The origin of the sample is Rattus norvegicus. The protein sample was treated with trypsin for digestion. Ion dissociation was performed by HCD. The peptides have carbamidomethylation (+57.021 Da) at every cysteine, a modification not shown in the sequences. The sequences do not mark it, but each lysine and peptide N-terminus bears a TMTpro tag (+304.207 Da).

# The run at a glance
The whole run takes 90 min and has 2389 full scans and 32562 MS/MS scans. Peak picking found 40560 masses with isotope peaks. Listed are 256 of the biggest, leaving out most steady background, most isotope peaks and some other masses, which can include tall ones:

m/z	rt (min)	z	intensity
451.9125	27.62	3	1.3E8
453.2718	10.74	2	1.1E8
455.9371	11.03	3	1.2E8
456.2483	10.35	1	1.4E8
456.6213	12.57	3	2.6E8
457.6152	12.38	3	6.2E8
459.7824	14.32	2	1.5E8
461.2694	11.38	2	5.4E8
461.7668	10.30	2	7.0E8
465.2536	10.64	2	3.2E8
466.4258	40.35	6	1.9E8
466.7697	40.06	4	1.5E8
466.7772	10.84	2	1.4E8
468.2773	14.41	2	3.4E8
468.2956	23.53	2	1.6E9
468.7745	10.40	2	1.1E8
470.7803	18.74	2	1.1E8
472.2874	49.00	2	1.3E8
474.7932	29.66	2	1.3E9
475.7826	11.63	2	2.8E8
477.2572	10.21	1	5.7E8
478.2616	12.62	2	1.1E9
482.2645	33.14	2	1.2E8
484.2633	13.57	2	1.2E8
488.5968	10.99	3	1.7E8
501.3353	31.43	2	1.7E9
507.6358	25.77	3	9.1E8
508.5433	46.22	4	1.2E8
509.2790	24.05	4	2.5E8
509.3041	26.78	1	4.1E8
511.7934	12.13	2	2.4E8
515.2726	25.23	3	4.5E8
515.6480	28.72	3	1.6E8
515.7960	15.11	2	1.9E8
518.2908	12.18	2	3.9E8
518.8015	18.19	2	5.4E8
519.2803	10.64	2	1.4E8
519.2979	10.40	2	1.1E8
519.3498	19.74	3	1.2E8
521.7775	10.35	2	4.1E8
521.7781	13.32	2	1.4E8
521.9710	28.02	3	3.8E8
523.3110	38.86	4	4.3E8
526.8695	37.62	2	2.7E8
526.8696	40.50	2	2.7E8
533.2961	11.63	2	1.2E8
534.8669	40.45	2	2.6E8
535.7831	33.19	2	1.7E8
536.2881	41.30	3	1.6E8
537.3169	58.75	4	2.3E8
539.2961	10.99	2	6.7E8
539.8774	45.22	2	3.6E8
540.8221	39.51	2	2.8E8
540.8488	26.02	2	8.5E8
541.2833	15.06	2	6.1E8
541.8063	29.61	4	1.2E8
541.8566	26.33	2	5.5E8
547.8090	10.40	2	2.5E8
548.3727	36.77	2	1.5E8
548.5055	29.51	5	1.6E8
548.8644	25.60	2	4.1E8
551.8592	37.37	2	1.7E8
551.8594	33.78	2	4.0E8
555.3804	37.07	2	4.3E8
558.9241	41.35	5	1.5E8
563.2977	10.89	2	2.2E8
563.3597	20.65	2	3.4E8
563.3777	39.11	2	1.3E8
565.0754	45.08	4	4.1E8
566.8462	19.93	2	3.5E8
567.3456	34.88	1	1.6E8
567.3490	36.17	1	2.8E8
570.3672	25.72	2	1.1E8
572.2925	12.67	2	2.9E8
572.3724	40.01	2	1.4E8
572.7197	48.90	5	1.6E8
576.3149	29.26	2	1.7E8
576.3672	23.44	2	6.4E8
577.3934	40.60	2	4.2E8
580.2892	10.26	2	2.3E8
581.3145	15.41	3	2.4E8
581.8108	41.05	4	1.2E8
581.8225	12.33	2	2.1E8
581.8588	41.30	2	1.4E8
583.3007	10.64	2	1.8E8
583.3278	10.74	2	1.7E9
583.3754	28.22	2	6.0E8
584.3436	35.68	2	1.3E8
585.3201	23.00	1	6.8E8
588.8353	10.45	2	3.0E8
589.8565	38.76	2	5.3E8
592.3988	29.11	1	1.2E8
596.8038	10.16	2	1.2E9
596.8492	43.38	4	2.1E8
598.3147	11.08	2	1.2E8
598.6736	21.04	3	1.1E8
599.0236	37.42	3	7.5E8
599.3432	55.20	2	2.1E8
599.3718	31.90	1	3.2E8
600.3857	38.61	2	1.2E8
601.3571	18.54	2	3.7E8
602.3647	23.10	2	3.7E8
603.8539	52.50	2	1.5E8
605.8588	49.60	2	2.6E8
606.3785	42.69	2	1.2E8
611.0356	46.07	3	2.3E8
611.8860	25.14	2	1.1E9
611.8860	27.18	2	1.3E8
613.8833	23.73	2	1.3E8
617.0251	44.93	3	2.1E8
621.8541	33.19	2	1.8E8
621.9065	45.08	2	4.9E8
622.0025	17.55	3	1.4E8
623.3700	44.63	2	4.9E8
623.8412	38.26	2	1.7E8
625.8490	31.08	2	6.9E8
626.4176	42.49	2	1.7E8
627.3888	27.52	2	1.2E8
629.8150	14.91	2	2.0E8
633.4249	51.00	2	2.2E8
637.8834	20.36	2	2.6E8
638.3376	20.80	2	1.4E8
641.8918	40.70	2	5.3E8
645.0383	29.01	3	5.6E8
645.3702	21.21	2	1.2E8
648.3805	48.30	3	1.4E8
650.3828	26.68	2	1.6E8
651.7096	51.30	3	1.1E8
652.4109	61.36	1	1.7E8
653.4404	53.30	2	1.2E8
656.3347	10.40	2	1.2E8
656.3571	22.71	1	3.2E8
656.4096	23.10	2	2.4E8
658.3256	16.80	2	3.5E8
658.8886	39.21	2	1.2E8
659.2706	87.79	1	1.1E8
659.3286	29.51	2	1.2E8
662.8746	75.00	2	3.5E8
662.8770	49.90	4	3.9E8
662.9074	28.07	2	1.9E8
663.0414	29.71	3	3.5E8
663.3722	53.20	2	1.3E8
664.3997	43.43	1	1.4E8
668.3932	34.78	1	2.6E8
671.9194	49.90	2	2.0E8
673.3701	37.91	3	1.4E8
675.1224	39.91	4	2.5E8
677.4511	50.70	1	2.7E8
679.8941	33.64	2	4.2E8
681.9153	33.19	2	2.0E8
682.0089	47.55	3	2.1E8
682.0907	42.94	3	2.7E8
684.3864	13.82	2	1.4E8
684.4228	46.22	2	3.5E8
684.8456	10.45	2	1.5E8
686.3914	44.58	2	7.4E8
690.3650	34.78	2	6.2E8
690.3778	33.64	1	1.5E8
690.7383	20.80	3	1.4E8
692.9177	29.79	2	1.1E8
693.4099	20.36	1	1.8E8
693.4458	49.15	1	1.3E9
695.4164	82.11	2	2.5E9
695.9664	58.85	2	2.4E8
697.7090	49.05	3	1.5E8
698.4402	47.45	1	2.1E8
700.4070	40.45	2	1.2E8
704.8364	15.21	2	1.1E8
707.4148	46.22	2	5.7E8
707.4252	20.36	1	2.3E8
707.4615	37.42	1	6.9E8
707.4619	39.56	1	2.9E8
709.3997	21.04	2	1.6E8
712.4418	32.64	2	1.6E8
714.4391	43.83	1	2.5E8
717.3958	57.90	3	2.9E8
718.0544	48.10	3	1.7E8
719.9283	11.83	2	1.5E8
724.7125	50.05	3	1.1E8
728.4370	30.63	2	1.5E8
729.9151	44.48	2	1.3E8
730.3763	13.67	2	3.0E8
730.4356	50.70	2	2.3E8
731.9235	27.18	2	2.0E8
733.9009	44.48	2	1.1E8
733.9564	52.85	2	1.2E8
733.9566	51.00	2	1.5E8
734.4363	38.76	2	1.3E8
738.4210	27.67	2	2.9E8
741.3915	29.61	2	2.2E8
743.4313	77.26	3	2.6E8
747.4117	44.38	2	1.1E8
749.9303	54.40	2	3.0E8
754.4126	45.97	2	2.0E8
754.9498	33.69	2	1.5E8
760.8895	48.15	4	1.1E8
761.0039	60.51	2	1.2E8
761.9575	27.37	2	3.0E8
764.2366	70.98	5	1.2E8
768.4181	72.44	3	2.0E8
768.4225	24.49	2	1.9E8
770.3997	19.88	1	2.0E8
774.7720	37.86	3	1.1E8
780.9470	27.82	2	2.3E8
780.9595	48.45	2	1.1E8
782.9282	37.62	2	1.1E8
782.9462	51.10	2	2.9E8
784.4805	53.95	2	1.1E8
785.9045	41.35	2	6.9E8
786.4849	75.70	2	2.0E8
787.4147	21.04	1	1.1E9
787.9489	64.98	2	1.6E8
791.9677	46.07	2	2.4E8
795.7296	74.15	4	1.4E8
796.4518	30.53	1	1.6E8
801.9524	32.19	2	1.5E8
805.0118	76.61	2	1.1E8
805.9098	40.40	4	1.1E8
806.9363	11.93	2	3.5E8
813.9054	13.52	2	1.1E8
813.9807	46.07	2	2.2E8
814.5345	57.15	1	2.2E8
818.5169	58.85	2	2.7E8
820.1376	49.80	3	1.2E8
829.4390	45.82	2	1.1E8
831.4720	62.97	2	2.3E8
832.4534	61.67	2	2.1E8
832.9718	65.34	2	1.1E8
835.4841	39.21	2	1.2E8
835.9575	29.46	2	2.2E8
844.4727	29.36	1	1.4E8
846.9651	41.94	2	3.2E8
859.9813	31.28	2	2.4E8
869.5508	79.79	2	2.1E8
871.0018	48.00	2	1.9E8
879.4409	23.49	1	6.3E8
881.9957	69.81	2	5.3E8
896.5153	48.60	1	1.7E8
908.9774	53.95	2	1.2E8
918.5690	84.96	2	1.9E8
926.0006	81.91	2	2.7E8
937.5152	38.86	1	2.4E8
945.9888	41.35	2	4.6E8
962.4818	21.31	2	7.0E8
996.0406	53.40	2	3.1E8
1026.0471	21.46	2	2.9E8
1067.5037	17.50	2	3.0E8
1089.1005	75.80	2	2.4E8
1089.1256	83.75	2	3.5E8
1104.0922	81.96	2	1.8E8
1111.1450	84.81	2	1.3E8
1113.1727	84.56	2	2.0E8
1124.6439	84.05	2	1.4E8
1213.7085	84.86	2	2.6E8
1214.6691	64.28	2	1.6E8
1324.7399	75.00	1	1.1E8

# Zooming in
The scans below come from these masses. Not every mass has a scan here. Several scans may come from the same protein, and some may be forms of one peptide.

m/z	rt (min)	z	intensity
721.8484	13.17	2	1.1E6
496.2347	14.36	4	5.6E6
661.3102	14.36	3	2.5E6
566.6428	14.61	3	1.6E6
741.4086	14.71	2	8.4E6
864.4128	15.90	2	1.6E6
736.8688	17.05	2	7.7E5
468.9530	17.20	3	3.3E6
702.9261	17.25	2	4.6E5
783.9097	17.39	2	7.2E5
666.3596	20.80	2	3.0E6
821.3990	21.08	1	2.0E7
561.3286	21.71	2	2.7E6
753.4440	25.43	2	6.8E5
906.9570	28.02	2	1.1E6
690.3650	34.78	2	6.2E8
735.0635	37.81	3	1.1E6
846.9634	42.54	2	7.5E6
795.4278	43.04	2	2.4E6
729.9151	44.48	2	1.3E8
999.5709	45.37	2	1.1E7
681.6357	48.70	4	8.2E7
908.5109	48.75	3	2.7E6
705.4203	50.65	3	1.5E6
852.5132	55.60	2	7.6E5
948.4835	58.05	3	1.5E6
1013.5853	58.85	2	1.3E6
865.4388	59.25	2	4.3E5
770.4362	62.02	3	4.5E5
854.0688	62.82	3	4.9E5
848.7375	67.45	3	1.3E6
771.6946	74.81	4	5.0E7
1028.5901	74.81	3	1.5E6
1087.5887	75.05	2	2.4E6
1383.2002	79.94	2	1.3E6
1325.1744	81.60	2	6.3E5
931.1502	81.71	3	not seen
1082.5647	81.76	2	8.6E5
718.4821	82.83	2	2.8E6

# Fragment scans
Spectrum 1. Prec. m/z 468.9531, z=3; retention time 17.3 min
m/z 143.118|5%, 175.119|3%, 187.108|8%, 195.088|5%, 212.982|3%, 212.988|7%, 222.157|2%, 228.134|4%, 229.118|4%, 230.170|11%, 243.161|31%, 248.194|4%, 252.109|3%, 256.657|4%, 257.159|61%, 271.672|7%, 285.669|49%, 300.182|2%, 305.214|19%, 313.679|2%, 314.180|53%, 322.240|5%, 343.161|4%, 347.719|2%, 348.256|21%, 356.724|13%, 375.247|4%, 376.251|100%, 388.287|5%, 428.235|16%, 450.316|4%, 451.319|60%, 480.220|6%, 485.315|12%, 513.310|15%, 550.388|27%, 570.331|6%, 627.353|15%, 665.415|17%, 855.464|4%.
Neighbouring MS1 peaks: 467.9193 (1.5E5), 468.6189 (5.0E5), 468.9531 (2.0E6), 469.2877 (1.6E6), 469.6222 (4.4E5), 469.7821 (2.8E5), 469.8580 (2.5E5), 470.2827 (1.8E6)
Peak labels:
internal-HG 195.088
internal-GGI 228.134
internal-ID 229.118
internal-HGG 252.109
b2++ 257.159
b3++ 285.669
intact tag 305.214
b4++ 314.180
internal-GGID 343.161
a1 348.256
b1 376.251
b6++ 428.235
y1 451.319
a2 485.315
b2 513.310
y2 550.388
b3 570.331
b4 627.353
y3 665.415
b6 855.464
Assignment: AHGGIDVK - very high
Source protein: Putative phospholipase B-like 2 (Plbd2, Q4QQW8)

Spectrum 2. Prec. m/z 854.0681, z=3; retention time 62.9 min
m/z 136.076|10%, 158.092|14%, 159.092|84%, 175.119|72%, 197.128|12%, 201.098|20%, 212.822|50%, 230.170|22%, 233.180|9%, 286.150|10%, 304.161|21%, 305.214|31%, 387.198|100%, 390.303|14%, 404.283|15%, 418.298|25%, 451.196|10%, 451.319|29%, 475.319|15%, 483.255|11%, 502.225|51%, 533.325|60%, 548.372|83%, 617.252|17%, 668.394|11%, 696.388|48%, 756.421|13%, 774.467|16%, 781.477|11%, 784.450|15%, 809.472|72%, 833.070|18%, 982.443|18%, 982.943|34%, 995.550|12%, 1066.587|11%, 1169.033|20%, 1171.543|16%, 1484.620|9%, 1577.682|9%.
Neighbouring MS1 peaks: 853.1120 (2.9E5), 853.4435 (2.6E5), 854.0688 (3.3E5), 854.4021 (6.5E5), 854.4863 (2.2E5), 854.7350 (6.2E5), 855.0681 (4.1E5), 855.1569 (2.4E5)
Peak labels:
immonium Y 136.076
y1-NH3 158.092
immonium W 159.092
y1 175.119
y2-H2O 286.150
y2 304.161
intact tag 305.214
y3-CH4SO 387.198
a1 390.303
b1 418.298
y3 451.196
y4-CH4SO 502.225
b2 533.325
y5-CH4SO 617.252
a3 668.394
b3 696.388
a4 781.477
b4 809.472
b5 995.550
b6 1066.587
Assignment: LDYLWAAQAEEERDDM[+15.9949]ER - very high
Source protein: Adenylate cyclase type 1 (Adcy1, A0ABK0LB28)

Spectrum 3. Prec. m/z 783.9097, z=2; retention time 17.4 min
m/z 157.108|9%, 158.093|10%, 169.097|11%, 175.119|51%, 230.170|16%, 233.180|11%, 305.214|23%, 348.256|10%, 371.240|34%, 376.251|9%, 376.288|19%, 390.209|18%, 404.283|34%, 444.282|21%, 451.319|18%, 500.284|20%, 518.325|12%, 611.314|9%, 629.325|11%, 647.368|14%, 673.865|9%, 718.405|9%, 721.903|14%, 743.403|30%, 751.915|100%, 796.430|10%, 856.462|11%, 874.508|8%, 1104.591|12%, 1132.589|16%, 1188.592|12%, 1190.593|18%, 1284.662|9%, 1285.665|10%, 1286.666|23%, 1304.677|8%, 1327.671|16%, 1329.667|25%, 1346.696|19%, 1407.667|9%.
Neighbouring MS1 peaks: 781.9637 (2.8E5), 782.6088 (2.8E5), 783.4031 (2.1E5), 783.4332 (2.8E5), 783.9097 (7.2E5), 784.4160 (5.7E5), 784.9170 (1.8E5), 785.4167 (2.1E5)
Peak labels:
y1-H2O 157.108
y1-NH3 158.093
y1 175.119
intact tag 305.214
y3-CH4SO 371.240
a1 376.288
b1 404.283
y4-CH4SO 500.284
b2 518.325
y5-CH4SO 629.325
b3 647.368
b4 718.405
precursor-CH4SO++ 751.915
y7-CH4SO 856.462
b5 874.508
a7 1104.591
b7 1132.589
Assignment: VNEAREELM[+15.9949]R - high
Source protein: ADP-ribosylation factor 1 (Arf1, P84079) (or a close relative)

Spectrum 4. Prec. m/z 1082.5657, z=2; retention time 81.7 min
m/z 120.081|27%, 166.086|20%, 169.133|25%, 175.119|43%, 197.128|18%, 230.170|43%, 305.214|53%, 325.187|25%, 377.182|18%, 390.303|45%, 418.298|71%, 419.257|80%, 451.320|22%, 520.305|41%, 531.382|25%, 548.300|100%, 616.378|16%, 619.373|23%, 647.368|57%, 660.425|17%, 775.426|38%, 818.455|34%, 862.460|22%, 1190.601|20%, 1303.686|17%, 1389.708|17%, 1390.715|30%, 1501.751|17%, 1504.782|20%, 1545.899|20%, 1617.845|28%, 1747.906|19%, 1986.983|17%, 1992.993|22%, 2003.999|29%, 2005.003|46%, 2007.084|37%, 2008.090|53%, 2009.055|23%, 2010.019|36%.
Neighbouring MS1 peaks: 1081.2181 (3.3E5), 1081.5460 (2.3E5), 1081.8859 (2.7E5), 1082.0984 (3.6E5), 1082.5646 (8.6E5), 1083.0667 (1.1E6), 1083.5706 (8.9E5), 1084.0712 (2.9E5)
Peak labels:
y1 175.119
intact tag 305.214
b1 419.257
a2 520.305
b2 548.300
y5 616.378
a3 619.373
b3 647.368
b4 775.426
y7 818.455
b5 862.460
y12 1389.708
Assignment: NEVQSLNQEMASLLQR - very high
Source protein: Golgin subfamily A member 5 (Golga5, Q3ZU82)

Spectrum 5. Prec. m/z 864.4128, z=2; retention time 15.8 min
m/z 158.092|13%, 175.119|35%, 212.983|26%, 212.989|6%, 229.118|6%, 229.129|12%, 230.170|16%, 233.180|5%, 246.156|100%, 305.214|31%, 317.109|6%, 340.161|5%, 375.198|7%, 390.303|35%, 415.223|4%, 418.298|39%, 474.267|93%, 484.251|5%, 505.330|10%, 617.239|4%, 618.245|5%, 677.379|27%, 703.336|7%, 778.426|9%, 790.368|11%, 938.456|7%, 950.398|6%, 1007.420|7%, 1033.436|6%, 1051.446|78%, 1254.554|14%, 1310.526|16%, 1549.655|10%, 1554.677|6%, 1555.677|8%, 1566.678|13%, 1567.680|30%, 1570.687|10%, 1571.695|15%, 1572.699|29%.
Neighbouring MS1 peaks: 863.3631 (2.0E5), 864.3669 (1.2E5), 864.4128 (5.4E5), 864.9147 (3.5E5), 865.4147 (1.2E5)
Peak labels:
y1-NH3 158.092
y1 175.119
internal-VE 229.118
y2-NH3 229.129
y2 246.156
intact tag 305.214
internal-SGGD 317.109
y3 375.198
a1 390.303
b1 418.298
y4 474.267
b2 505.330
b4 677.379
y7 703.336
b5 778.426
y8 790.368
b6 938.456
y9 950.398
y10-H2O 1033.436
y10 1051.446
b10 1254.554
y13 1310.526
Assignment: ISGDTCSGGDVEAR - very high
Source protein: Sortilin-related receptor (Sorl1, P0DSP1)

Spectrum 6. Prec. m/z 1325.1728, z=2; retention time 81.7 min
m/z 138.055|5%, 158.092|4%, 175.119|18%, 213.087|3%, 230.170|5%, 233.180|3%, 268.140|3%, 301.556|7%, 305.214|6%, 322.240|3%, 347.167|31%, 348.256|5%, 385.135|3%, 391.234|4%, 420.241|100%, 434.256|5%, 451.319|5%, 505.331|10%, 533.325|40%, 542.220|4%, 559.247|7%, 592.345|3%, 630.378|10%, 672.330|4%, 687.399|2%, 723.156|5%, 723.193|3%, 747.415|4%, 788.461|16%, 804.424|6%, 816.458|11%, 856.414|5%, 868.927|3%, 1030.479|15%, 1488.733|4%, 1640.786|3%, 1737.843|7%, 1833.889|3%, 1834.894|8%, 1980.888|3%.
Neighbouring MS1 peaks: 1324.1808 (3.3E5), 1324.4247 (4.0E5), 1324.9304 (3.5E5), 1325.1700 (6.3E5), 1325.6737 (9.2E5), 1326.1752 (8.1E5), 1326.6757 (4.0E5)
Peak labels:
y1-NH3 158.092
y1 175.119
internal-PD 213.087
intact tag 305.214
y3 347.167
internal-PDGD 385.135
internal-PPPV 391.234
b1 420.241
a2 505.331
b2 533.325
y5-NH3 542.220
y5 559.247
internal-PPVGQL 592.345
b3 630.378
y6 672.330
a4 788.461
b4 816.458
y8 856.414
y17++ 868.927
y10 1030.479
y18 1833.889
Assignment: DLPWPPPVGQLDSSPSLPDGDR - very high
Source protein: Src homology 2 domain containing F (Shf, F1M4K0)

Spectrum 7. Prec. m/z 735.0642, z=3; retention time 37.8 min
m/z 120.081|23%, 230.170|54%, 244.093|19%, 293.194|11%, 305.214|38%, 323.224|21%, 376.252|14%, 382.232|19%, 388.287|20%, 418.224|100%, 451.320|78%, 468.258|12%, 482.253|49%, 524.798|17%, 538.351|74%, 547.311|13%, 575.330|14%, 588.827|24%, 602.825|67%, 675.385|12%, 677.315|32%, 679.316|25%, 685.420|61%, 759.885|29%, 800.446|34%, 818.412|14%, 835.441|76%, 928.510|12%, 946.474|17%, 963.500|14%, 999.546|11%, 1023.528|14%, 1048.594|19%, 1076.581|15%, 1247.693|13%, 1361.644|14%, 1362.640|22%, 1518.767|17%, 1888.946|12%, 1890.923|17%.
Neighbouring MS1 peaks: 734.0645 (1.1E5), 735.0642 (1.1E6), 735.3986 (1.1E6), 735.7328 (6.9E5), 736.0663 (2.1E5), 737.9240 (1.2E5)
Peak labels:
immonium F 120.081
internal-QD 244.093
intact tag 305.214
b4++ 418.224
y1 451.320
b5++ 482.253
y2 538.351
b2-NH3 575.330
b7++ 602.825
y3 685.420
b10++ 759.885
y4 800.446
b4-NH3 818.412
b4 835.441
y5 928.510
b5-NH3 946.474
b5 963.500
y6 999.546
a6 1048.594
b6 1076.581
b10 1518.767
Assignment: RMQDQLQAQDFSK - very high
Source protein: EH domain-containing protein 3 (Ehd3, Q8R491)

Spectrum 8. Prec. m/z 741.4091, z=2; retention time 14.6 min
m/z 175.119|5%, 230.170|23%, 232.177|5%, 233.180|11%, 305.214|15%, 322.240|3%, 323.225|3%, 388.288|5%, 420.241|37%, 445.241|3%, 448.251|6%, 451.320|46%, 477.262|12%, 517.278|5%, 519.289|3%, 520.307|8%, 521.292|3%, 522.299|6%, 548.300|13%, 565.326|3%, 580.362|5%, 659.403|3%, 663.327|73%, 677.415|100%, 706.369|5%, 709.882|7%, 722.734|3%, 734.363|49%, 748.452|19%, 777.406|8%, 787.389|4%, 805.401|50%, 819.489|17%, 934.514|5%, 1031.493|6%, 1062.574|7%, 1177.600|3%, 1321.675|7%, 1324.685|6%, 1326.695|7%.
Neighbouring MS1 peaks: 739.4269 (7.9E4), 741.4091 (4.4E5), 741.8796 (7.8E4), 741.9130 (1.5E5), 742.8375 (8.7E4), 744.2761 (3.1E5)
Peak labels:
intact tag 305.214
b1 420.241
y1 451.320
b2 477.262
a3 520.307
b3 548.300
y2 580.362
y3-H2O 659.403
b4 663.327
y3 677.415
a5 706.369
b5 734.363
y4 748.452
a6 777.406
b6-H2O 787.389
b6 805.401
y5 819.489
y6 934.514
b8 1031.493
y8 1062.574
Assignment: DGADAAPEK - very high
Source protein: Ubiquitin carboxyl-terminal hydrolase MINDY-1 (Mindy1, Q5BJQ2)

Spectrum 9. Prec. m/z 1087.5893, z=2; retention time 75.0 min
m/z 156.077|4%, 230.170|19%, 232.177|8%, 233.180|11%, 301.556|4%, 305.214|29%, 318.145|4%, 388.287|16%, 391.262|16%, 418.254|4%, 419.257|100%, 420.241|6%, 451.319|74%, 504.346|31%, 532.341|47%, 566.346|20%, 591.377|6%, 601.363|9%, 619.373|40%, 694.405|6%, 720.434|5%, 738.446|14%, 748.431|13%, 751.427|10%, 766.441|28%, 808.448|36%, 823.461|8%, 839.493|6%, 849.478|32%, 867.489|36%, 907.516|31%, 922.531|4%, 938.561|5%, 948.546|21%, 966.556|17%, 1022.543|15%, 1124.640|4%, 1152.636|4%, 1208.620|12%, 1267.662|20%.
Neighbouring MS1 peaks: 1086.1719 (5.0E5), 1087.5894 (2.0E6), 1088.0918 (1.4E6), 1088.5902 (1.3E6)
Peak labels:
intact tag 305.214
a1 391.262
b1 419.257
y1 451.319
a2 504.346
b2 532.341
y2 566.346
a3 591.377
b3-H2O 601.363
b3 619.373
y3 694.405
a4 738.446
b4-H2O 748.431
y4 751.427
b4 766.441
y5 808.448
a5 839.493
b5-H2O 849.478
b5 867.489
y6 907.516
a6 938.561
b6-H2O 948.546
b6 966.556
y7 1022.543
a7 1124.640
b7 1152.636
y8 1208.620
b8 1267.662
Assignment: NISFTVWDVGGQDK - very high
Source protein: ADP-ribosylation factor 1 (Arf1, P84079) (or a close relative)

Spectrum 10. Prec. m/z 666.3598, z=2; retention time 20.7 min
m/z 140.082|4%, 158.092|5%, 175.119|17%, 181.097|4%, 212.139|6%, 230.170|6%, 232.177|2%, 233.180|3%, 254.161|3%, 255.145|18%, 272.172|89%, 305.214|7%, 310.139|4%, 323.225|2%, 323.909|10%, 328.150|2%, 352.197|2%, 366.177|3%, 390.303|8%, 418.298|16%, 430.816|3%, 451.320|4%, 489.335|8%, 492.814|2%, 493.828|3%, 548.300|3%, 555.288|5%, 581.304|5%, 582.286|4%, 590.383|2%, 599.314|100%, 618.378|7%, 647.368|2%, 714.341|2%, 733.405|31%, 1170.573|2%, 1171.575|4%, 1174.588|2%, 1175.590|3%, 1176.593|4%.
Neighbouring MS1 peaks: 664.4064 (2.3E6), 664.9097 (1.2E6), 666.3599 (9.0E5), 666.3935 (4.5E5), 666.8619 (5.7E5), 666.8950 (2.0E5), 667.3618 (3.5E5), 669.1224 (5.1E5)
Peak labels:
y1-NH3 158.092
y1 175.119
y2-H2O 254.161
y2-NH3 255.145
y2 272.172
intact tag 305.214
internal-PTE-H2O 310.139
internal-PTE 328.150
a1 390.303
b1 418.298
b2 489.335
y5-H2O 581.304
y5-NH3 582.286
a3 590.383
y5 599.314
b3 618.378
y6 714.341
b4 733.405
Assignment: LAEDPTEPR - very high
Source protein: ATP-sensitive inward rectifier potassium channel 11 (Kcnj11, P70673)

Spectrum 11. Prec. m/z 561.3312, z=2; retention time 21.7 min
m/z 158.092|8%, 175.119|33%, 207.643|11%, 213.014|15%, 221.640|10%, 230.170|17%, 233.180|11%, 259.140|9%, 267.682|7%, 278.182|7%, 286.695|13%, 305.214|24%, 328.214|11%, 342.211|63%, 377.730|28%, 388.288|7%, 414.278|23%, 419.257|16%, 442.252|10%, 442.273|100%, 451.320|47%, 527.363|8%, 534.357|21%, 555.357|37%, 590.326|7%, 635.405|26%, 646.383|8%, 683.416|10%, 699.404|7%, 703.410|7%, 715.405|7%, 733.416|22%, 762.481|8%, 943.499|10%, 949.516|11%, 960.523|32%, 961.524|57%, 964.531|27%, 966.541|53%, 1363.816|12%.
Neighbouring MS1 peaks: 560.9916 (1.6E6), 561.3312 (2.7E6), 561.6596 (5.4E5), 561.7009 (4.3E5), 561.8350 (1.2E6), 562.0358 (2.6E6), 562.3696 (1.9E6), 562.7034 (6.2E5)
Peak labels:
y1-NH3 158.092
y1 175.119
y2-NH3 259.140
intact tag 305.214
b1 419.257
y5 590.326
b3 646.383
y6 703.410
b4-H2O 715.405
b4 733.416
Assignment: NINSLTR - high
Source protein: BHLH domain-containing protein (Usf3, A6IR12)

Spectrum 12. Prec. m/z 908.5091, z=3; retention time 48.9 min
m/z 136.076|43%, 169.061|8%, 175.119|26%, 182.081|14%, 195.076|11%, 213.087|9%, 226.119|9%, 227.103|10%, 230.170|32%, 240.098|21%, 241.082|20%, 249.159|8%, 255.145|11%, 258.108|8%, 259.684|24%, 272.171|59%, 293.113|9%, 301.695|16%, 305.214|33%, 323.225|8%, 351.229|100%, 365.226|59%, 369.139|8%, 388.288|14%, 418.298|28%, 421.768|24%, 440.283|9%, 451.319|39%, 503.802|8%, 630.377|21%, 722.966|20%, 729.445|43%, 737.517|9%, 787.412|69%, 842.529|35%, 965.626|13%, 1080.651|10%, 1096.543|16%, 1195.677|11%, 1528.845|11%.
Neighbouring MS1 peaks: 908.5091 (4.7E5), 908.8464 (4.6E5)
Peak labels:
y1 175.119
y2-NH3 255.145
y2 272.171
intact tag 305.214
b1 737.517
y6 787.412
b3 965.626
b4 1080.651
y9 1096.543
b5 1195.677
y10 1528.845
Assignment: KLDDDKPPDICLEPR - very high
Source protein: PHD finger protein 24 (Phf24, A0A8I6GMB9)

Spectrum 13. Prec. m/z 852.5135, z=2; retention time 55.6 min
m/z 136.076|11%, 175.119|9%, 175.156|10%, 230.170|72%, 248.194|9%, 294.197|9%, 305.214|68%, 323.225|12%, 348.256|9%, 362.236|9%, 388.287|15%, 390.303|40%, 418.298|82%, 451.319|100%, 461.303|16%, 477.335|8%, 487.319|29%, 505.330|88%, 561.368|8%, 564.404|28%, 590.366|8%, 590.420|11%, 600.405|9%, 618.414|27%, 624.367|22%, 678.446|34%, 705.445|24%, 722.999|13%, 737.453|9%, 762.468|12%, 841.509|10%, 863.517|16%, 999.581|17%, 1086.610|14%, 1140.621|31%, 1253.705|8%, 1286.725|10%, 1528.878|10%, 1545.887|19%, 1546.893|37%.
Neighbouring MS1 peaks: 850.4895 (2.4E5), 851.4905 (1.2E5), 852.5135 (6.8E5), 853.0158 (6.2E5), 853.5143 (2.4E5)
Peak labels:
immonium Y 136.076
intact tag 305.214
a1 390.303
b1 418.298
y1 451.319
a2 477.335
b2-H2O 487.319
b2 505.330
y2 564.404
a3 590.420
b3-H2O 600.405
b3 618.414
y3 678.446
b4 705.445
b5 762.468
y4 841.509
b6 863.517
y6 999.581
y7 1086.610
b8 1140.621
b9 1253.705
y9 1286.725
Assignment: LSISGTYNLK - very high
Source protein: Alpha-1-antiproteinase (Serpina1, P17475)

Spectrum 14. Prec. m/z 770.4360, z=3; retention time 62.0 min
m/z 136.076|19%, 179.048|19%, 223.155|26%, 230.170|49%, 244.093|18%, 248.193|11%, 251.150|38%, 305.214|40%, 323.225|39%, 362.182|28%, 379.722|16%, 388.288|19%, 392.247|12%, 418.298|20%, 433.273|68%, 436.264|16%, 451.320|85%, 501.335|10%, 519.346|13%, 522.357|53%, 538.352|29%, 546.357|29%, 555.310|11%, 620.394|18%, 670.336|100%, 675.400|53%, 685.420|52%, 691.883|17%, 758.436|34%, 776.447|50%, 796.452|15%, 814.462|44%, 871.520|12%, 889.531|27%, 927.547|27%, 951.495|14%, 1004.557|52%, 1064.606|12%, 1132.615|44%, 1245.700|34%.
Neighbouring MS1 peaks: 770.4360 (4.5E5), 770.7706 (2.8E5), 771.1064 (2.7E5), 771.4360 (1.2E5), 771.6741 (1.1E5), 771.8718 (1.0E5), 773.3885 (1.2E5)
Peak labels:
immonium Y 136.076
internal-LH-CO 223.155
internal-DQ 244.093
internal-LH 251.150
intact tag 305.214
b1 433.273
y1 451.320
y2 522.357
b2 546.357
b3 675.400
y3 685.420
b9++ 691.883
b4-H2O 758.436
b4 776.447
y4-H2O 796.452
y4 814.462
b5-H2O 871.520
b5 889.531
y5 927.547
b6 1004.557
y6 1064.606
b7 1132.615
b8 1245.700
Assignment: QLETIDQLHLEYAK - very high
Source protein: Alpha-actinin-4 (Actn4, Q9QXQ0)

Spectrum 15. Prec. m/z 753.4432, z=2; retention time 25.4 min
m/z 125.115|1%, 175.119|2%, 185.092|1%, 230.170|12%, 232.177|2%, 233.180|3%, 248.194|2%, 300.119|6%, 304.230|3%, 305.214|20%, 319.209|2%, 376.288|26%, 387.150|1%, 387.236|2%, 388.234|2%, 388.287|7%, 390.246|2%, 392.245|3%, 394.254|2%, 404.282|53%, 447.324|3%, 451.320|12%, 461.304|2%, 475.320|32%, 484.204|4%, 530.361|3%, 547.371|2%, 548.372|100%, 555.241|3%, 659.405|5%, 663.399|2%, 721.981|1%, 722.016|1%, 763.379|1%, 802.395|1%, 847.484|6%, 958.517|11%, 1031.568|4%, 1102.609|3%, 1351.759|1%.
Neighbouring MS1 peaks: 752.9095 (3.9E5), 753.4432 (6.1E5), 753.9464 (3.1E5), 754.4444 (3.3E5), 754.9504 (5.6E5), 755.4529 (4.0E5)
Peak labels:
internal-PS 185.092
internal-PSD 300.119
intact tag 305.214
a1 376.288
internal-SPSD 387.150
b1 404.282
a2 447.324
y1 451.320
b2 475.320
internal-PSPSD 484.204
y2-H2O 530.361
y2 548.372
b4 659.405
y3 663.399
y5 847.484
b7 958.517
y7 1031.568
y8 1102.609
Assignment: VAPSPSDPK - very high
Source protein: Cap-specific mRNA (nucleoside-2'-O-)-methyltransferase 1 (Cmtr1, Q5U2Z5)

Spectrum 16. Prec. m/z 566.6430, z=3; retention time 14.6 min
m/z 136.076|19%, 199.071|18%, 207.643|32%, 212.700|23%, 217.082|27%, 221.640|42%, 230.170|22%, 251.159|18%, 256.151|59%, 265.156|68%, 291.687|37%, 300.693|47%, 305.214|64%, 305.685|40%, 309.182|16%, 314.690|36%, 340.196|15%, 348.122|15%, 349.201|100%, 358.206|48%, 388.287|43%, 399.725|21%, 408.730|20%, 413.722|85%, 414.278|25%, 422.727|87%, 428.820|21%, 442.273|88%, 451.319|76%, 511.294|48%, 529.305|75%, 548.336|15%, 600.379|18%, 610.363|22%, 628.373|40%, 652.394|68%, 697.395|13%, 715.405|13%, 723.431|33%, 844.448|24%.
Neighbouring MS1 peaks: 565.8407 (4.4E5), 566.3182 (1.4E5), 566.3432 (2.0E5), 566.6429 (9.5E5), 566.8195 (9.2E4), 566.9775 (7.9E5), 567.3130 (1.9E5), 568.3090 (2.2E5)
Peak labels:
internal-SE-H2O 199.071
internal-SE 217.082
b1++ 221.640
b2-H2O++ 256.151
b2++ 265.156
intact tag 305.214
b3-H2O++ 305.685
b3++ 314.690
internal-SEM 348.122
b4-H2O++ 349.201
b4++ 358.206
b5-H2O++ 413.722
a1 414.278
b5++ 422.727
b1 442.273
y1 451.319
b2-H2O 511.294
b2 529.305
y2-NH3 548.336
a3 600.379
b3-H2O 610.363
b3 628.373
y3 652.394
b4-H2O 697.395
b4 715.405
y4 723.431
b5 844.448
Assignment: HSVSEMASNK - very high
Source protein: 3',5'-cyclic-AMP phosphodiesterase 4D (Pde4d, P14270)

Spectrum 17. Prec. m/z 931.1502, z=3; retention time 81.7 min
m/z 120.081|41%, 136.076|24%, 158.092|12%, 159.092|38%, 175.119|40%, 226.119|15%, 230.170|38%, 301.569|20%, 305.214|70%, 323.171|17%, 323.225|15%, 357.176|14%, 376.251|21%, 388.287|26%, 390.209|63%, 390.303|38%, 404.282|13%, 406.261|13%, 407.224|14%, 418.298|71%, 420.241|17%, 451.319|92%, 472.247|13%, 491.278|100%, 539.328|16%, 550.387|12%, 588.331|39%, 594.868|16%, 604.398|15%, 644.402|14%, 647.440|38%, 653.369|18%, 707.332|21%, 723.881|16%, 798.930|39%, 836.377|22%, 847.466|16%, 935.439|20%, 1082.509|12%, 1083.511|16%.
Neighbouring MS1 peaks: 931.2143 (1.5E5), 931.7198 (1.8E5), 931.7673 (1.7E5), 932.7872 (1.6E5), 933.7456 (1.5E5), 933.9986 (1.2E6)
Peak labels:
immonium F 120.081
immonium Y 136.076
y1-NH3 158.092
y1 175.119
intact tag 305.214
y4 390.209
b1 406.261
b9++ 653.369
y7 707.332
b11++ 798.930
y8 836.377
y9 935.439
y10 1082.509
y10 M+1 1083.511
Assignment: TLDRETIATYQLFVETTDASGR - high
Source protein: Cadherin-13 (Cdh13, F1M7X3)

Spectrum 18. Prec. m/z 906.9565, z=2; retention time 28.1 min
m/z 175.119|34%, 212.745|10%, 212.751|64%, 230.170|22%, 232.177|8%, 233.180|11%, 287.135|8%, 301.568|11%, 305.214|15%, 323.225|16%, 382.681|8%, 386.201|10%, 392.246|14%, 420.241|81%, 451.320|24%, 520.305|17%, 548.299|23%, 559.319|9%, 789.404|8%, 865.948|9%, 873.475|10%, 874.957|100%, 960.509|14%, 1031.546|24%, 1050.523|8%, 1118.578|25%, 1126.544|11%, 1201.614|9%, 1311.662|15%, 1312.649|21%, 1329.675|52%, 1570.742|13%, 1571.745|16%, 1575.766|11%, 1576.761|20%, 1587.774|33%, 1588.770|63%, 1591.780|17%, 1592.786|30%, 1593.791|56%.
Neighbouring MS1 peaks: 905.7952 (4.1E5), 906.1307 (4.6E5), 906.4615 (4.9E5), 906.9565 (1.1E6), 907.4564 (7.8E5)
Peak labels:
y1 175.119
y2-NH3 287.135
intact tag 305.214
internal-SVQA 386.201
a1 392.246
b1 420.241
a2 520.305
b2 548.299
y5 559.319
b5-CH4SO 789.404
y8 873.475
precursor-CH4SO++ 874.957
y9 960.509
y10 1031.546
y11 1118.578
b8 1126.544
y12-CH4SO 1201.614
y13-CH4SO 1329.675
Assignment: DQM[+15.9949]SASSVQALAER - very high
Source protein: Syntaxin-6 (Stx6, Q63635)

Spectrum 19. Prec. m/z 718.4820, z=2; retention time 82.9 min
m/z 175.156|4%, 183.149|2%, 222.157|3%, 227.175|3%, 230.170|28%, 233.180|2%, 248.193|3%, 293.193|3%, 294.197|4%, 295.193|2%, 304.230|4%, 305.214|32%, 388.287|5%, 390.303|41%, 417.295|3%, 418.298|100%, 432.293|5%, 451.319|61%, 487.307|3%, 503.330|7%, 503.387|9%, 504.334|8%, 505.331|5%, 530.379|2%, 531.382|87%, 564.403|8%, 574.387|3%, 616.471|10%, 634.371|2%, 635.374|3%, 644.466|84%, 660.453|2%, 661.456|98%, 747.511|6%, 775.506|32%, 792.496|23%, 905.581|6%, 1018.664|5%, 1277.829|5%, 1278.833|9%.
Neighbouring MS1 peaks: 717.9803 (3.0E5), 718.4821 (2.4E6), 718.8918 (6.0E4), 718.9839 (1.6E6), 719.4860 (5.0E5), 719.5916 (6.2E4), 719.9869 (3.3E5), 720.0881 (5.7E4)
Peak labels:
internal-LL 227.175
intact tag 305.214
a1 390.303
b1 418.298
y1 451.319
a2 503.387
b2 531.382
y2 564.403
a3 616.471
b3 644.466
y3 661.456
a4 747.511
b4 775.506
y4 792.496
y5 905.581
y6 1018.664
Assignment: LLLMPLK - very high
Source protein: Electrogenic sodium bicarbonate cotransporter 1 (Slc4a4, Q9JI66)

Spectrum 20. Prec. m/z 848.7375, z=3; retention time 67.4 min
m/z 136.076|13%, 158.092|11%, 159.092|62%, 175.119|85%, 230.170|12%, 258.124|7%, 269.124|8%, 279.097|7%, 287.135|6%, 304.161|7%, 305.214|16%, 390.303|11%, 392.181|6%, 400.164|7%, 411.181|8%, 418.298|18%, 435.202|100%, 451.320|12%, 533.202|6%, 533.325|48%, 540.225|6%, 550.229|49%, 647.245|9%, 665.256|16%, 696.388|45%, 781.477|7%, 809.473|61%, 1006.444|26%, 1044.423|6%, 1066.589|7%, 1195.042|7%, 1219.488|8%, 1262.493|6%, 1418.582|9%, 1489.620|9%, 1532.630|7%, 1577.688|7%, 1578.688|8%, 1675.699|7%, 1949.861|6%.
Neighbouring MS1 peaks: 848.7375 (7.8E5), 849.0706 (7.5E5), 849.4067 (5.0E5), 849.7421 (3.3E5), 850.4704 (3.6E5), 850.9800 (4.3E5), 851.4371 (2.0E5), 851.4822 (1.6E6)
Against scan 2, the neutral mass is about 15.99 Da lighter. Shared peaks include scan 2's b1, b2, b3, b4, b6, y1 and y2. Moved by the same mass: scan 2's y3 to 435.202.
Peak labels:
immonium Y 136.076
y1-NH3 158.092
immonium W 159.092
y1 175.119
internal-WA 258.124
internal-DY 279.097
y2-NH3 287.135
y2 304.161
intact tag 305.214
a1 390.303
internal-DYL 392.181
y6++ 411.181
b1 418.298
y3 435.202
y4-NH3 533.202
b2 533.325
y8++ 540.225
y4 550.229
y5-H2O 647.245
y5 665.256
b3 696.388
a4 781.477
b4 809.473
y16++ 1006.444
b6 1066.589
y10-NH3 1262.493
y13-NH3 1532.630
Assignment: LDYLWAAQAEEERDDMER - very high
Source protein: Adenylate cyclase type 1 (Adcy1, A0ABK0LB28)

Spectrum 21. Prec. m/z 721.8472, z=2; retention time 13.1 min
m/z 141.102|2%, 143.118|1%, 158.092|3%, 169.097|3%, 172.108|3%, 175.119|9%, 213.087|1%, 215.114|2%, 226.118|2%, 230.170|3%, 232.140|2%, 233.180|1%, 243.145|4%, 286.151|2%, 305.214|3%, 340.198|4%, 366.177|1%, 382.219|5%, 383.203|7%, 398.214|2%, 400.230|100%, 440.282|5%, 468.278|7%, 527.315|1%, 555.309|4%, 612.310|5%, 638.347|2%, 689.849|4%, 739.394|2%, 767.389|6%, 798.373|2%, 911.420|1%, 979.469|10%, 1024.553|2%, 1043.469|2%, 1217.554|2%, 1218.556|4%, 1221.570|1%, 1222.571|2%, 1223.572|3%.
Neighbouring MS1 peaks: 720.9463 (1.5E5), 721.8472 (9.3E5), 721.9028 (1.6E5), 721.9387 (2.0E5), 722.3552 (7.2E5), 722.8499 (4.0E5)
Peak labels:
internal-PA-CO 141.102
y1-NH3 158.092
internal-PA 169.097
y1 175.119
internal-PD 213.087
y2-NH3 215.114
internal-PAG 226.118
y2 232.140
y3-NH3 286.151
intact tag 305.214
y4-H2O 382.219
y4-NH3 383.203
y4 400.230
a1 440.282
b1 468.278
a2 527.315
b2 555.309
y6 612.310
b3-CH4SO 638.347
precursor-CH4SO++ 689.849
b4-CH4SO 767.389
y9-CH4SO 911.420
b6-CH4SO 979.469
b6 1043.469
Assignment: YSM[+15.9949]EPDPAGR - very high
Source protein: Gamma-aminobutyric acid type B receptor subunit 2 (Gabbr2, O88871)

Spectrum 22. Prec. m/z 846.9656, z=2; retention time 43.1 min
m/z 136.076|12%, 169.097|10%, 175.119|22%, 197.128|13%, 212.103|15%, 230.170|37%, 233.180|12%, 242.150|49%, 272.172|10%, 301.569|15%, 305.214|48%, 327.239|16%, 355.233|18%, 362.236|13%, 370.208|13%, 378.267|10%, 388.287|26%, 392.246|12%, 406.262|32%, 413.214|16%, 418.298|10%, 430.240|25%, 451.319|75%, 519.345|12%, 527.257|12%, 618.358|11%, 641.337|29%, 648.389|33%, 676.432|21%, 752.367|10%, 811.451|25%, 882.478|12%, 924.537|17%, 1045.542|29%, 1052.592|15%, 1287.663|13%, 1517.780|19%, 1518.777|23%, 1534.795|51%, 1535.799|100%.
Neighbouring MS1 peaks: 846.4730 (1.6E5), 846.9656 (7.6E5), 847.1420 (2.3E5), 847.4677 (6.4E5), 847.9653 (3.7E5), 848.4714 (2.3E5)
Peak labels:
immonium Y 136.076
y1 175.119
intact tag 305.214
a1 378.267
b1 406.262
y4-NH3 413.214
y4 430.240
b2 519.345
y5-NH3 527.257
y6 641.337
b3 648.389
y7-NH3 752.367
b4 811.451
y8 882.478
b5 924.537
y9 1045.542
b6 1052.592
y11 1287.663
Assignment: TIEYLQPNPASR - very high
Source protein: Endophilin-A2 (Sh3gl1, O35964) (or a close relative)

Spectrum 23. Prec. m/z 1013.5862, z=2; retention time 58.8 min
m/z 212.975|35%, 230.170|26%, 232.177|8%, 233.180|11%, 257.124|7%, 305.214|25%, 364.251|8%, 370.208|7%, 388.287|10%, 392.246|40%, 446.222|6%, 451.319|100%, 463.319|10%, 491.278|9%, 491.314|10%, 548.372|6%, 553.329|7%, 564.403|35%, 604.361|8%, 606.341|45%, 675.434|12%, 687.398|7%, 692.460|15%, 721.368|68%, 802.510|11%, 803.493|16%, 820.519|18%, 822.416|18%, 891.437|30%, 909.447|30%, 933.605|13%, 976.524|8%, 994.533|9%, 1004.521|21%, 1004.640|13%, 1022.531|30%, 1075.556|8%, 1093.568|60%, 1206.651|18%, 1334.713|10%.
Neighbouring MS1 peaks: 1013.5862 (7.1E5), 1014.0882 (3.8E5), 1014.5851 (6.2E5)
Peak labels:
internal-QQ 257.124
intact tag 305.214
a1 364.251
internal-IQQ 370.208
b1 392.246
y1 451.319
a2 463.319
b2 491.314
y2 564.403
b3 606.341
y3-NH3 675.434
y3 692.460
b4 721.368
y4-H2O 802.510
y4-NH3 803.493
y4 820.519
b5 822.416
b6-H2O 891.437
b6 909.447
y5 933.605
a7 994.533
b7-H2O 1004.521
y6 1004.640
b7 1022.531
b8-H2O 1075.556
b8 1093.568
b9 1206.651
b10 1334.713
Assignment: SVDDTSLAIQQIK - very high
Source protein: Collectin-12 (Colec12, Q4V885)

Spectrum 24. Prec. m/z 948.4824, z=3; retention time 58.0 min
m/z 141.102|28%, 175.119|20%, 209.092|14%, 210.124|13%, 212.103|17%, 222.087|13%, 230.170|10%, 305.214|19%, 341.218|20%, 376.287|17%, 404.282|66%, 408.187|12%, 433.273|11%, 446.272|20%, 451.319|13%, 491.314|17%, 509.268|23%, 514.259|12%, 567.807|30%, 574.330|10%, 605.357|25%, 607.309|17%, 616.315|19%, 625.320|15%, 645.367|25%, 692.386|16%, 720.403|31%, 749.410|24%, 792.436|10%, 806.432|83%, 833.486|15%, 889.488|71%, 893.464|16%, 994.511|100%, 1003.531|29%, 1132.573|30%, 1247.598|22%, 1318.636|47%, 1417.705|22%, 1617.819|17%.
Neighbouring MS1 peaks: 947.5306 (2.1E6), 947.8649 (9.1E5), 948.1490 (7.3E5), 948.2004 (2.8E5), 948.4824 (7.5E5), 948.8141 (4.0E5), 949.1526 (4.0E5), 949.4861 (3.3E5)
Peak labels:
y1 175.119
internal-NP 212.103
intact tag 305.214
a1 376.287
b1 404.282
y4 446.272
b2 491.314
y5 574.330
b3 605.357
y6 645.367
b4 692.386
b5 749.410
y7 792.436
b6 806.432
y8 889.488
b7 893.464
y9 1003.531
y10 1132.573
y11 1247.598
y12 1318.636
y13 1417.705
y15 1617.819
Assignment: VSNSGGSM[+15.9949]SVSLVADENPFAQSALR - high
Source protein: Gelsolin (Gsn, Q68FP1)

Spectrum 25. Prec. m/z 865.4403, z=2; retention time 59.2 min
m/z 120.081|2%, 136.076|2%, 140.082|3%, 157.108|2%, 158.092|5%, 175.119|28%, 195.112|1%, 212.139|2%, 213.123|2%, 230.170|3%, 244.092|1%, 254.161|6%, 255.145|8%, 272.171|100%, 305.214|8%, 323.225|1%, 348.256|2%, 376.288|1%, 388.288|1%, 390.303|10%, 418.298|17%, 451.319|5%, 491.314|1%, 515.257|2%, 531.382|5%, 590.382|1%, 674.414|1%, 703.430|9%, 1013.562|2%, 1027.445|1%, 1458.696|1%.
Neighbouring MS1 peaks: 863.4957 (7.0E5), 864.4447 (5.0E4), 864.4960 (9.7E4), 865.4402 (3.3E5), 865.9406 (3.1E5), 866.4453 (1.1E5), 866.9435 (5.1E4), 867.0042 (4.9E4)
Peak labels:
immonium F 120.081
immonium Y 136.076
y1-H2O 157.108
y1-NH3 158.092
y1 175.119
internal-DQ 244.092
y2-H2O 254.161
y2-NH3 255.145
y2 272.171
intact tag 305.214
a1 390.303
b1 418.298
y4 515.257
b2 531.382
b4 703.430
b6 1013.562
y8 1027.445
b10 1458.696
Assignment: IIGDYFSDQDPR - very high
Source protein: Integrator complex subunit 4 (Ints4, A0ABK0LSN0)

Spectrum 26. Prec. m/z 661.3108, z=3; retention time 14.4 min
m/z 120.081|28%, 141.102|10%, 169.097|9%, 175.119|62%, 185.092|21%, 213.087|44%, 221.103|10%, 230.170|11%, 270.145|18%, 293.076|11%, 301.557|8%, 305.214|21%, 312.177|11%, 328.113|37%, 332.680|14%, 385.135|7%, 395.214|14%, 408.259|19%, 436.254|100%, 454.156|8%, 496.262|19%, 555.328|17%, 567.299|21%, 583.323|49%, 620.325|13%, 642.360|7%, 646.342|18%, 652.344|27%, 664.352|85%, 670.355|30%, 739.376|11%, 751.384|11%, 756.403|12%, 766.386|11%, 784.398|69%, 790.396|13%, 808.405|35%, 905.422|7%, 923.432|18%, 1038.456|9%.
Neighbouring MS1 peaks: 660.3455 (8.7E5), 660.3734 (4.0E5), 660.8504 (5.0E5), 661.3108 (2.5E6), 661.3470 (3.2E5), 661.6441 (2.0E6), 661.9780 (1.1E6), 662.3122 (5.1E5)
Peak labels:
immonium F 120.081
internal-PA-CO 141.102
internal-PA 169.097
y1 175.119
internal-SP 185.092
internal-PD 213.087
intact tag 305.214
y2 312.177
y3-H2O 395.214
a1 408.259
b1 436.254
y4-CH4SO 496.262
a2 555.328
y5-CH4SO 567.299
b2 583.323
a3 642.360
b3-H2O 652.344
y6-CH4SO 664.352
b3 670.355
y7-CH4SO 751.384
a4 756.403
b4-H2O 766.386
b4 784.398
y8-CH4SO 808.405
Assignment: MFSNPDNGSPAM[+15.9949]THR - high
Source protein: Electrogenic sodium bicarbonate cotransporter 1 (Slc4a4, Q9JI66)

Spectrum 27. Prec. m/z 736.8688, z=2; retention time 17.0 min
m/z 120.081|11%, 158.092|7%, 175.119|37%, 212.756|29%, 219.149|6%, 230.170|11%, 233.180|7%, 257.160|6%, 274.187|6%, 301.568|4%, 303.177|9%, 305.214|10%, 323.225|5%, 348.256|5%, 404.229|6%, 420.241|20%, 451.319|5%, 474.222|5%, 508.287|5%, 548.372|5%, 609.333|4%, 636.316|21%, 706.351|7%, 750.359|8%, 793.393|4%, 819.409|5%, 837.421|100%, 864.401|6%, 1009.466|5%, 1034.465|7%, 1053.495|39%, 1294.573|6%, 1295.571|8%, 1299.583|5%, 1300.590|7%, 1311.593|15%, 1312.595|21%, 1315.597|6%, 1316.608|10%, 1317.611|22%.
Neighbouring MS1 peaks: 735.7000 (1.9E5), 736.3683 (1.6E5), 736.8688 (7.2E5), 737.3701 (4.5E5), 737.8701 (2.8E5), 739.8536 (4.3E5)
Peak labels:
immonium F 120.081
y1-NH3 158.092
y1 175.119
y2-NH3 257.160
y2 274.187
intact tag 305.214
y3-NH3 404.229
b1 420.241
y4 508.287
y5 609.333
b3 636.316
y6-NH3 706.351
b5 750.359
y8-H2O 819.409
y8 837.421
b6 864.401
b8-H2O 1034.465
y10 1053.495
Assignment: DTDGGNTSFVR - very high
Source protein: Apoptotic protease-activating factor 1 (Apaf1, Q9EPV5)

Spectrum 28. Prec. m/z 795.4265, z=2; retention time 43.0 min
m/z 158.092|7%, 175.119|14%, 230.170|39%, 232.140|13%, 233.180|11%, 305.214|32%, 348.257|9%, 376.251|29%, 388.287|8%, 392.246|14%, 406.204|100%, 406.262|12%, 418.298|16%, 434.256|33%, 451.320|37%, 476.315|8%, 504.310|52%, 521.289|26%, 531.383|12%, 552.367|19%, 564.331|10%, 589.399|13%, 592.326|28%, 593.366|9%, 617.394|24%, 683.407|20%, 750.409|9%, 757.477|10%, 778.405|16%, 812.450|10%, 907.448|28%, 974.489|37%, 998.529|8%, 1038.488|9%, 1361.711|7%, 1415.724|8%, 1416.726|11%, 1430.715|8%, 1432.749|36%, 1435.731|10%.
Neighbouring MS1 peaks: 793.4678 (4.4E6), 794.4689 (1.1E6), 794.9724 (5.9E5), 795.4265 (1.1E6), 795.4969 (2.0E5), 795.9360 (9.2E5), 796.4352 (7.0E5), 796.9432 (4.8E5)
Peak labels:
intact tag 305.214
a1 406.262
b1 434.256
y1 451.320
b2 521.289
y2 552.367
a3 564.331
b3 592.326
y3 683.407
a4 750.409
b4 778.405
y4 812.450
b5 907.448
y5 998.529
b6 1038.488
Assignment: ESAWEMTK - very high
Source protein: H(+)/Cl(-) exchange transporter 3 (Clcn3, P51792)

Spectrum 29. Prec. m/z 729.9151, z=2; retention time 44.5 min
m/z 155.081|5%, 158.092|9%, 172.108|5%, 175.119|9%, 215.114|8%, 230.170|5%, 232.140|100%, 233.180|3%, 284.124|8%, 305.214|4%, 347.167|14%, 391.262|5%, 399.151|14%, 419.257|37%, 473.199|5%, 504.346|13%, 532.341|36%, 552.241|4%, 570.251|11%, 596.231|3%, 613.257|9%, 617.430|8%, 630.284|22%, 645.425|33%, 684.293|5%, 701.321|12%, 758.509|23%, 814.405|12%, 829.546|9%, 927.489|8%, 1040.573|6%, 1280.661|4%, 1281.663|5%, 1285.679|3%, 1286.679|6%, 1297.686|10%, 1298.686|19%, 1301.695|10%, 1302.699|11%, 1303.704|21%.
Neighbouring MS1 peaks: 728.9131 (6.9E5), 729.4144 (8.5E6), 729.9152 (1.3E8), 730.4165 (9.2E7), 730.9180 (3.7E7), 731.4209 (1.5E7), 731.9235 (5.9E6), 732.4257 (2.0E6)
Peak labels:
internal-PG 155.081
y1-NH3 158.092
y1 175.119
y2-NH3 215.114
y2 232.140
internal-PGE 284.124
intact tag 305.214
y3 347.167
a1 391.262
internal-PGED 399.151
b1 419.257
a2 504.346
b2 532.341
y6-NH3 613.257
a3 617.430
y6 630.284
b3 645.425
y7-NH3 684.293
y7 701.321
b4 758.509
y8 814.405
b5 829.546
y9 927.489
y10 1040.573
Assignment: NLILAPGEDGR - very high
Source protein: Isoform 2 of Neurofascin (Nfasc, P97685-2) (or a close relative)

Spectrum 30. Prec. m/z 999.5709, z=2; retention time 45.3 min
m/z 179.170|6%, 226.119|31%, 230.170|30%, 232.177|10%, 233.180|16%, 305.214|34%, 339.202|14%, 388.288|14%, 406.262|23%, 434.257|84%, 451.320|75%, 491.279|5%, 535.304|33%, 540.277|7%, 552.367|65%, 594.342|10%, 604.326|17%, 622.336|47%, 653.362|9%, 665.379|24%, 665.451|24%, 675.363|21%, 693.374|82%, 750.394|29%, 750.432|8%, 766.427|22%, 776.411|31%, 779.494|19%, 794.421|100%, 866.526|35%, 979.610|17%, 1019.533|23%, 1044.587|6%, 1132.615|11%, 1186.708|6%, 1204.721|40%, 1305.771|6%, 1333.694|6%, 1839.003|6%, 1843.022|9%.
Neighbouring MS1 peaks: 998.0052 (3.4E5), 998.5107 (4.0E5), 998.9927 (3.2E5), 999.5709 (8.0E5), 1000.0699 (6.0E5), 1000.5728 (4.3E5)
Peak labels:
internal-PQ 226.119
intact tag 305.214
internal-PQI 339.202
a1 406.262
b1 434.257
y1 451.320
b2 535.304
internal-PQISN 540.277
y2 552.367
a3 594.342
b3-H2O 604.326
b3 622.336
internal-PQISNL 653.362
a4 665.379
y3 665.451
b4-H2O 675.363
b4 693.374
a5 766.427
b5-H2O 776.411
y4 779.494
b5 794.421
y5 866.526
y6 979.610
b7 1019.533
b8 1132.615
y8-H2O 1186.708
y8 1204.721
y9 1305.771
b10 1333.694
Assignment: ETSATPQISNLTK - very high
Source protein: CAP-Gly domain-containing linker protein 1 (Clip1, Q9JK25)

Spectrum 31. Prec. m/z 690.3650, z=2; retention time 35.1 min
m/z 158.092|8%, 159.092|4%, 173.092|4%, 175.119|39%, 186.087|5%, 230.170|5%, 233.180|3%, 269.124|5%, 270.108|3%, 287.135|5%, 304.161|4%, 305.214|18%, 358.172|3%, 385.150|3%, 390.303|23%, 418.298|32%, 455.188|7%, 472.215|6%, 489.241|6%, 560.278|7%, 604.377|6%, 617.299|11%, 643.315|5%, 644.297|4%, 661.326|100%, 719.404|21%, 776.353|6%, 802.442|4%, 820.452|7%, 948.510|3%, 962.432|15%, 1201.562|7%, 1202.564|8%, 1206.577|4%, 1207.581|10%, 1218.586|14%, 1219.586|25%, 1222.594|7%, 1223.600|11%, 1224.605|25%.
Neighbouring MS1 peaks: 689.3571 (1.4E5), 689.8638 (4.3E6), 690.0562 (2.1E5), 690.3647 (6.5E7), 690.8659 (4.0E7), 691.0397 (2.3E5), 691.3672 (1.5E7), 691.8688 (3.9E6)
Peak labels:
y1-NH3 158.092
immonium W 159.092
internal-TA 173.092
y1 175.119
internal-GQ 186.087
y2-NH3 287.135
y2 304.161
intact tag 305.214
internal-TAGQ 358.172
a1 390.303
b1 418.298
y4-NH3 472.215
y4 489.241
y5 560.278
b2 604.377
y6-H2O 643.315
y6-NH3 644.297
y6 661.326
b3 719.404
y7 776.353
b4-H2O 802.442
b4 820.452
b6 948.510
y8 962.432
Assignment: IWDTAGQER - low or LWDTAGQER - low
Leucine and isoleucine cannot be told apart here.
Source protein: Ras-related protein Rab-1A (Rab1A, Q6NYB7) (or a close relative)

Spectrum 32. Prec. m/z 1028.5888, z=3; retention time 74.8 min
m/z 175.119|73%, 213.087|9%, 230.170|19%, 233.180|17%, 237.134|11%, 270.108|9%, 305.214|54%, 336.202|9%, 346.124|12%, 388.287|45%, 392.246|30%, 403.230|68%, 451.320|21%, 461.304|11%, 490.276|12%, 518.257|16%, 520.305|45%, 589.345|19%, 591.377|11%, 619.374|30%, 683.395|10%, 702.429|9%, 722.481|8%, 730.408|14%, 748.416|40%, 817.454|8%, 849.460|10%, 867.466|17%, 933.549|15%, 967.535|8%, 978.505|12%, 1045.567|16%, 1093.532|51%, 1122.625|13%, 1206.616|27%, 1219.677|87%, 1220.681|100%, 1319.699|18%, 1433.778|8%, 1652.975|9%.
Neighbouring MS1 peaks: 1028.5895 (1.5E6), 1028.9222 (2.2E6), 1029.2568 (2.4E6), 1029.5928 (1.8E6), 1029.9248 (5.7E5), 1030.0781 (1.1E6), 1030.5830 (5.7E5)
Peak labels:
y1 175.119
internal-VH 237.134
intact tag 305.214
internal-VVH 336.202
internal-TED 346.124
b1 392.246
y3 403.230
internal-PGVVH 490.276
y4 518.257
b2 520.305
internal-PGVVHV 589.345
a3 591.377
b3 619.374
y6 730.408
b4 748.416
b5 849.460
y7 867.466
b6 978.505
b7 1093.532
y10 1122.625
b8 1206.616
y11 1219.677
y11 M+1 1220.681
b9 1319.699
Assignment: SQVETEDLILKPGVVHVIDIDR - very high
Source protein: Aquaporin-4 (Aqp4, P47863)

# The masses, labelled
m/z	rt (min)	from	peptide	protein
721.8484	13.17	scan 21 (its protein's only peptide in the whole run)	YSM[+15.9949]EPDPAGR	Gabbr2 (rests on one peptide)
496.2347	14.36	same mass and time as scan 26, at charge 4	MFSNPDNGSPAM[+15.9949]THR	Slc4a4
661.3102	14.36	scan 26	MFSNPDNGSPAM[+15.9949]THR	Slc4a4
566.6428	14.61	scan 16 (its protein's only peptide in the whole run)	HSVSEMASNK	Pde4d (rests on one peptide)
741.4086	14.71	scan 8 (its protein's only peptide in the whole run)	DGADAAPEK	Mindy1 (rests on one peptide)
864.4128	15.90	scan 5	ISGDTCSGGDVEAR	Sorl1
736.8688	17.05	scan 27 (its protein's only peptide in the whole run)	DTDGGNTSFVR	Apaf1 (rests on one peptide)
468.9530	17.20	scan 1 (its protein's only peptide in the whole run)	AHGGIDVK	Plbd2 (rests on one peptide)
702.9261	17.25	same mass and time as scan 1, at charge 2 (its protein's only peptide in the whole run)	AHGGIDVK	Plbd2 (rests on one peptide)
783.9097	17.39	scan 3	VNEAREELM[+15.9949]R	Arf1 (or a close relative)
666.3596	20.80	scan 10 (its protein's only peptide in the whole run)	LAEDPTEPR	Kcnj11 (rests on one peptide)
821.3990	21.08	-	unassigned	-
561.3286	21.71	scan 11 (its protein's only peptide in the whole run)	NINSLTR	Usf3 (rests on one peptide)
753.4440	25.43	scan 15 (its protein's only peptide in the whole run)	VAPSPSDPK	Cmtr1 (rests on one peptide)
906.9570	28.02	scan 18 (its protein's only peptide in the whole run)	DQM[+15.9949]SASSVQALAER	Stx6 (rests on one peptide)
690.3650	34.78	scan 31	IWDTAGQER (I or L uncertain)	Rab1A (or a close relative)
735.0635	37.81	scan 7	RMQDQLQAQDFSK	Ehd3
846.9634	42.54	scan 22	TIEYLQPNPASR	Sh3gl1 (or a close relative)
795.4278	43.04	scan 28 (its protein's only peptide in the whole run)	ESAWEMTK	Clcn3 (rests on one peptide)
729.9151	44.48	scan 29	NLILAPGEDGR	Nfasc (or a close relative)
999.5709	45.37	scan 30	ETSATPQISNLTK	Clip1
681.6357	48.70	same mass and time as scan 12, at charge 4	KLDDDKPPDICLEPR	Phf24
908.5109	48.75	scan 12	KLDDDKPPDICLEPR	Phf24
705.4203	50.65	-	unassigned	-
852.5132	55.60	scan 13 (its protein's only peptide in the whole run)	LSISGTYNLK	Serpina1 (rests on one peptide)
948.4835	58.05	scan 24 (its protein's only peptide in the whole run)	VSNSGGSM[+15.9949]SVSLVADENPFAQSALR	Gsn (rests on one peptide)
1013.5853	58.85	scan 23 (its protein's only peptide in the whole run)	SVDDTSLAIQQIK	Colec12 (rests on one peptide)
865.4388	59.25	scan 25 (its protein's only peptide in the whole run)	IIGDYFSDQDPR	Ints4 (rests on one peptide)
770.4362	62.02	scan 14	QLETIDQLHLEYAK	Actn4
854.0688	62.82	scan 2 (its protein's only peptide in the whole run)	LDYLWAAQAEEERDDM[+15.9949]ER	Adcy1 (rests on one peptide)
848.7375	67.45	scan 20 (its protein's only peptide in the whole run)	LDYLWAAQAEEERDDMER	Adcy1 (rests on one peptide)
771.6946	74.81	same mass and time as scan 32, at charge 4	SQVETEDLILKPGVVHVIDIDR	Aqp4
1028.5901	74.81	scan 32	SQVETEDLILKPGVVHVIDIDR	Aqp4
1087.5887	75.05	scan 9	NISFTVWDVGGQDK	Arf1 (or a close relative)
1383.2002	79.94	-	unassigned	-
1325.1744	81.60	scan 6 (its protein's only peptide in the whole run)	DLPWPPPVGQLDSSPSLPDGDR	Shf (rests on one peptide)
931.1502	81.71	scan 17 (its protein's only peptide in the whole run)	TLDRETIATYQLFVETTDASGR	Cdh13 (rests on one peptide)
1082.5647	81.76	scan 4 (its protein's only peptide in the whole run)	NEVQSLNQEMASLLQR	Golga5 (rests on one peptide)
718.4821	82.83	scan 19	LLLMPLK	Slc4a4

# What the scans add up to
- Scans 3 and 9: 2 peptides of ADP-ribosylation factor 1 (Arf1, P84079). These scans cover residues 60-73 and 100-109 of its 181 residues. Each could also come from a close relative.
- Scans 19 and 26: 2 peptides of Electrogenic sodium bicarbonate cotransporter 1 (Slc4a4, Q9JI66). These scans cover residues 237-251 and 928-934 of its 1079 residues.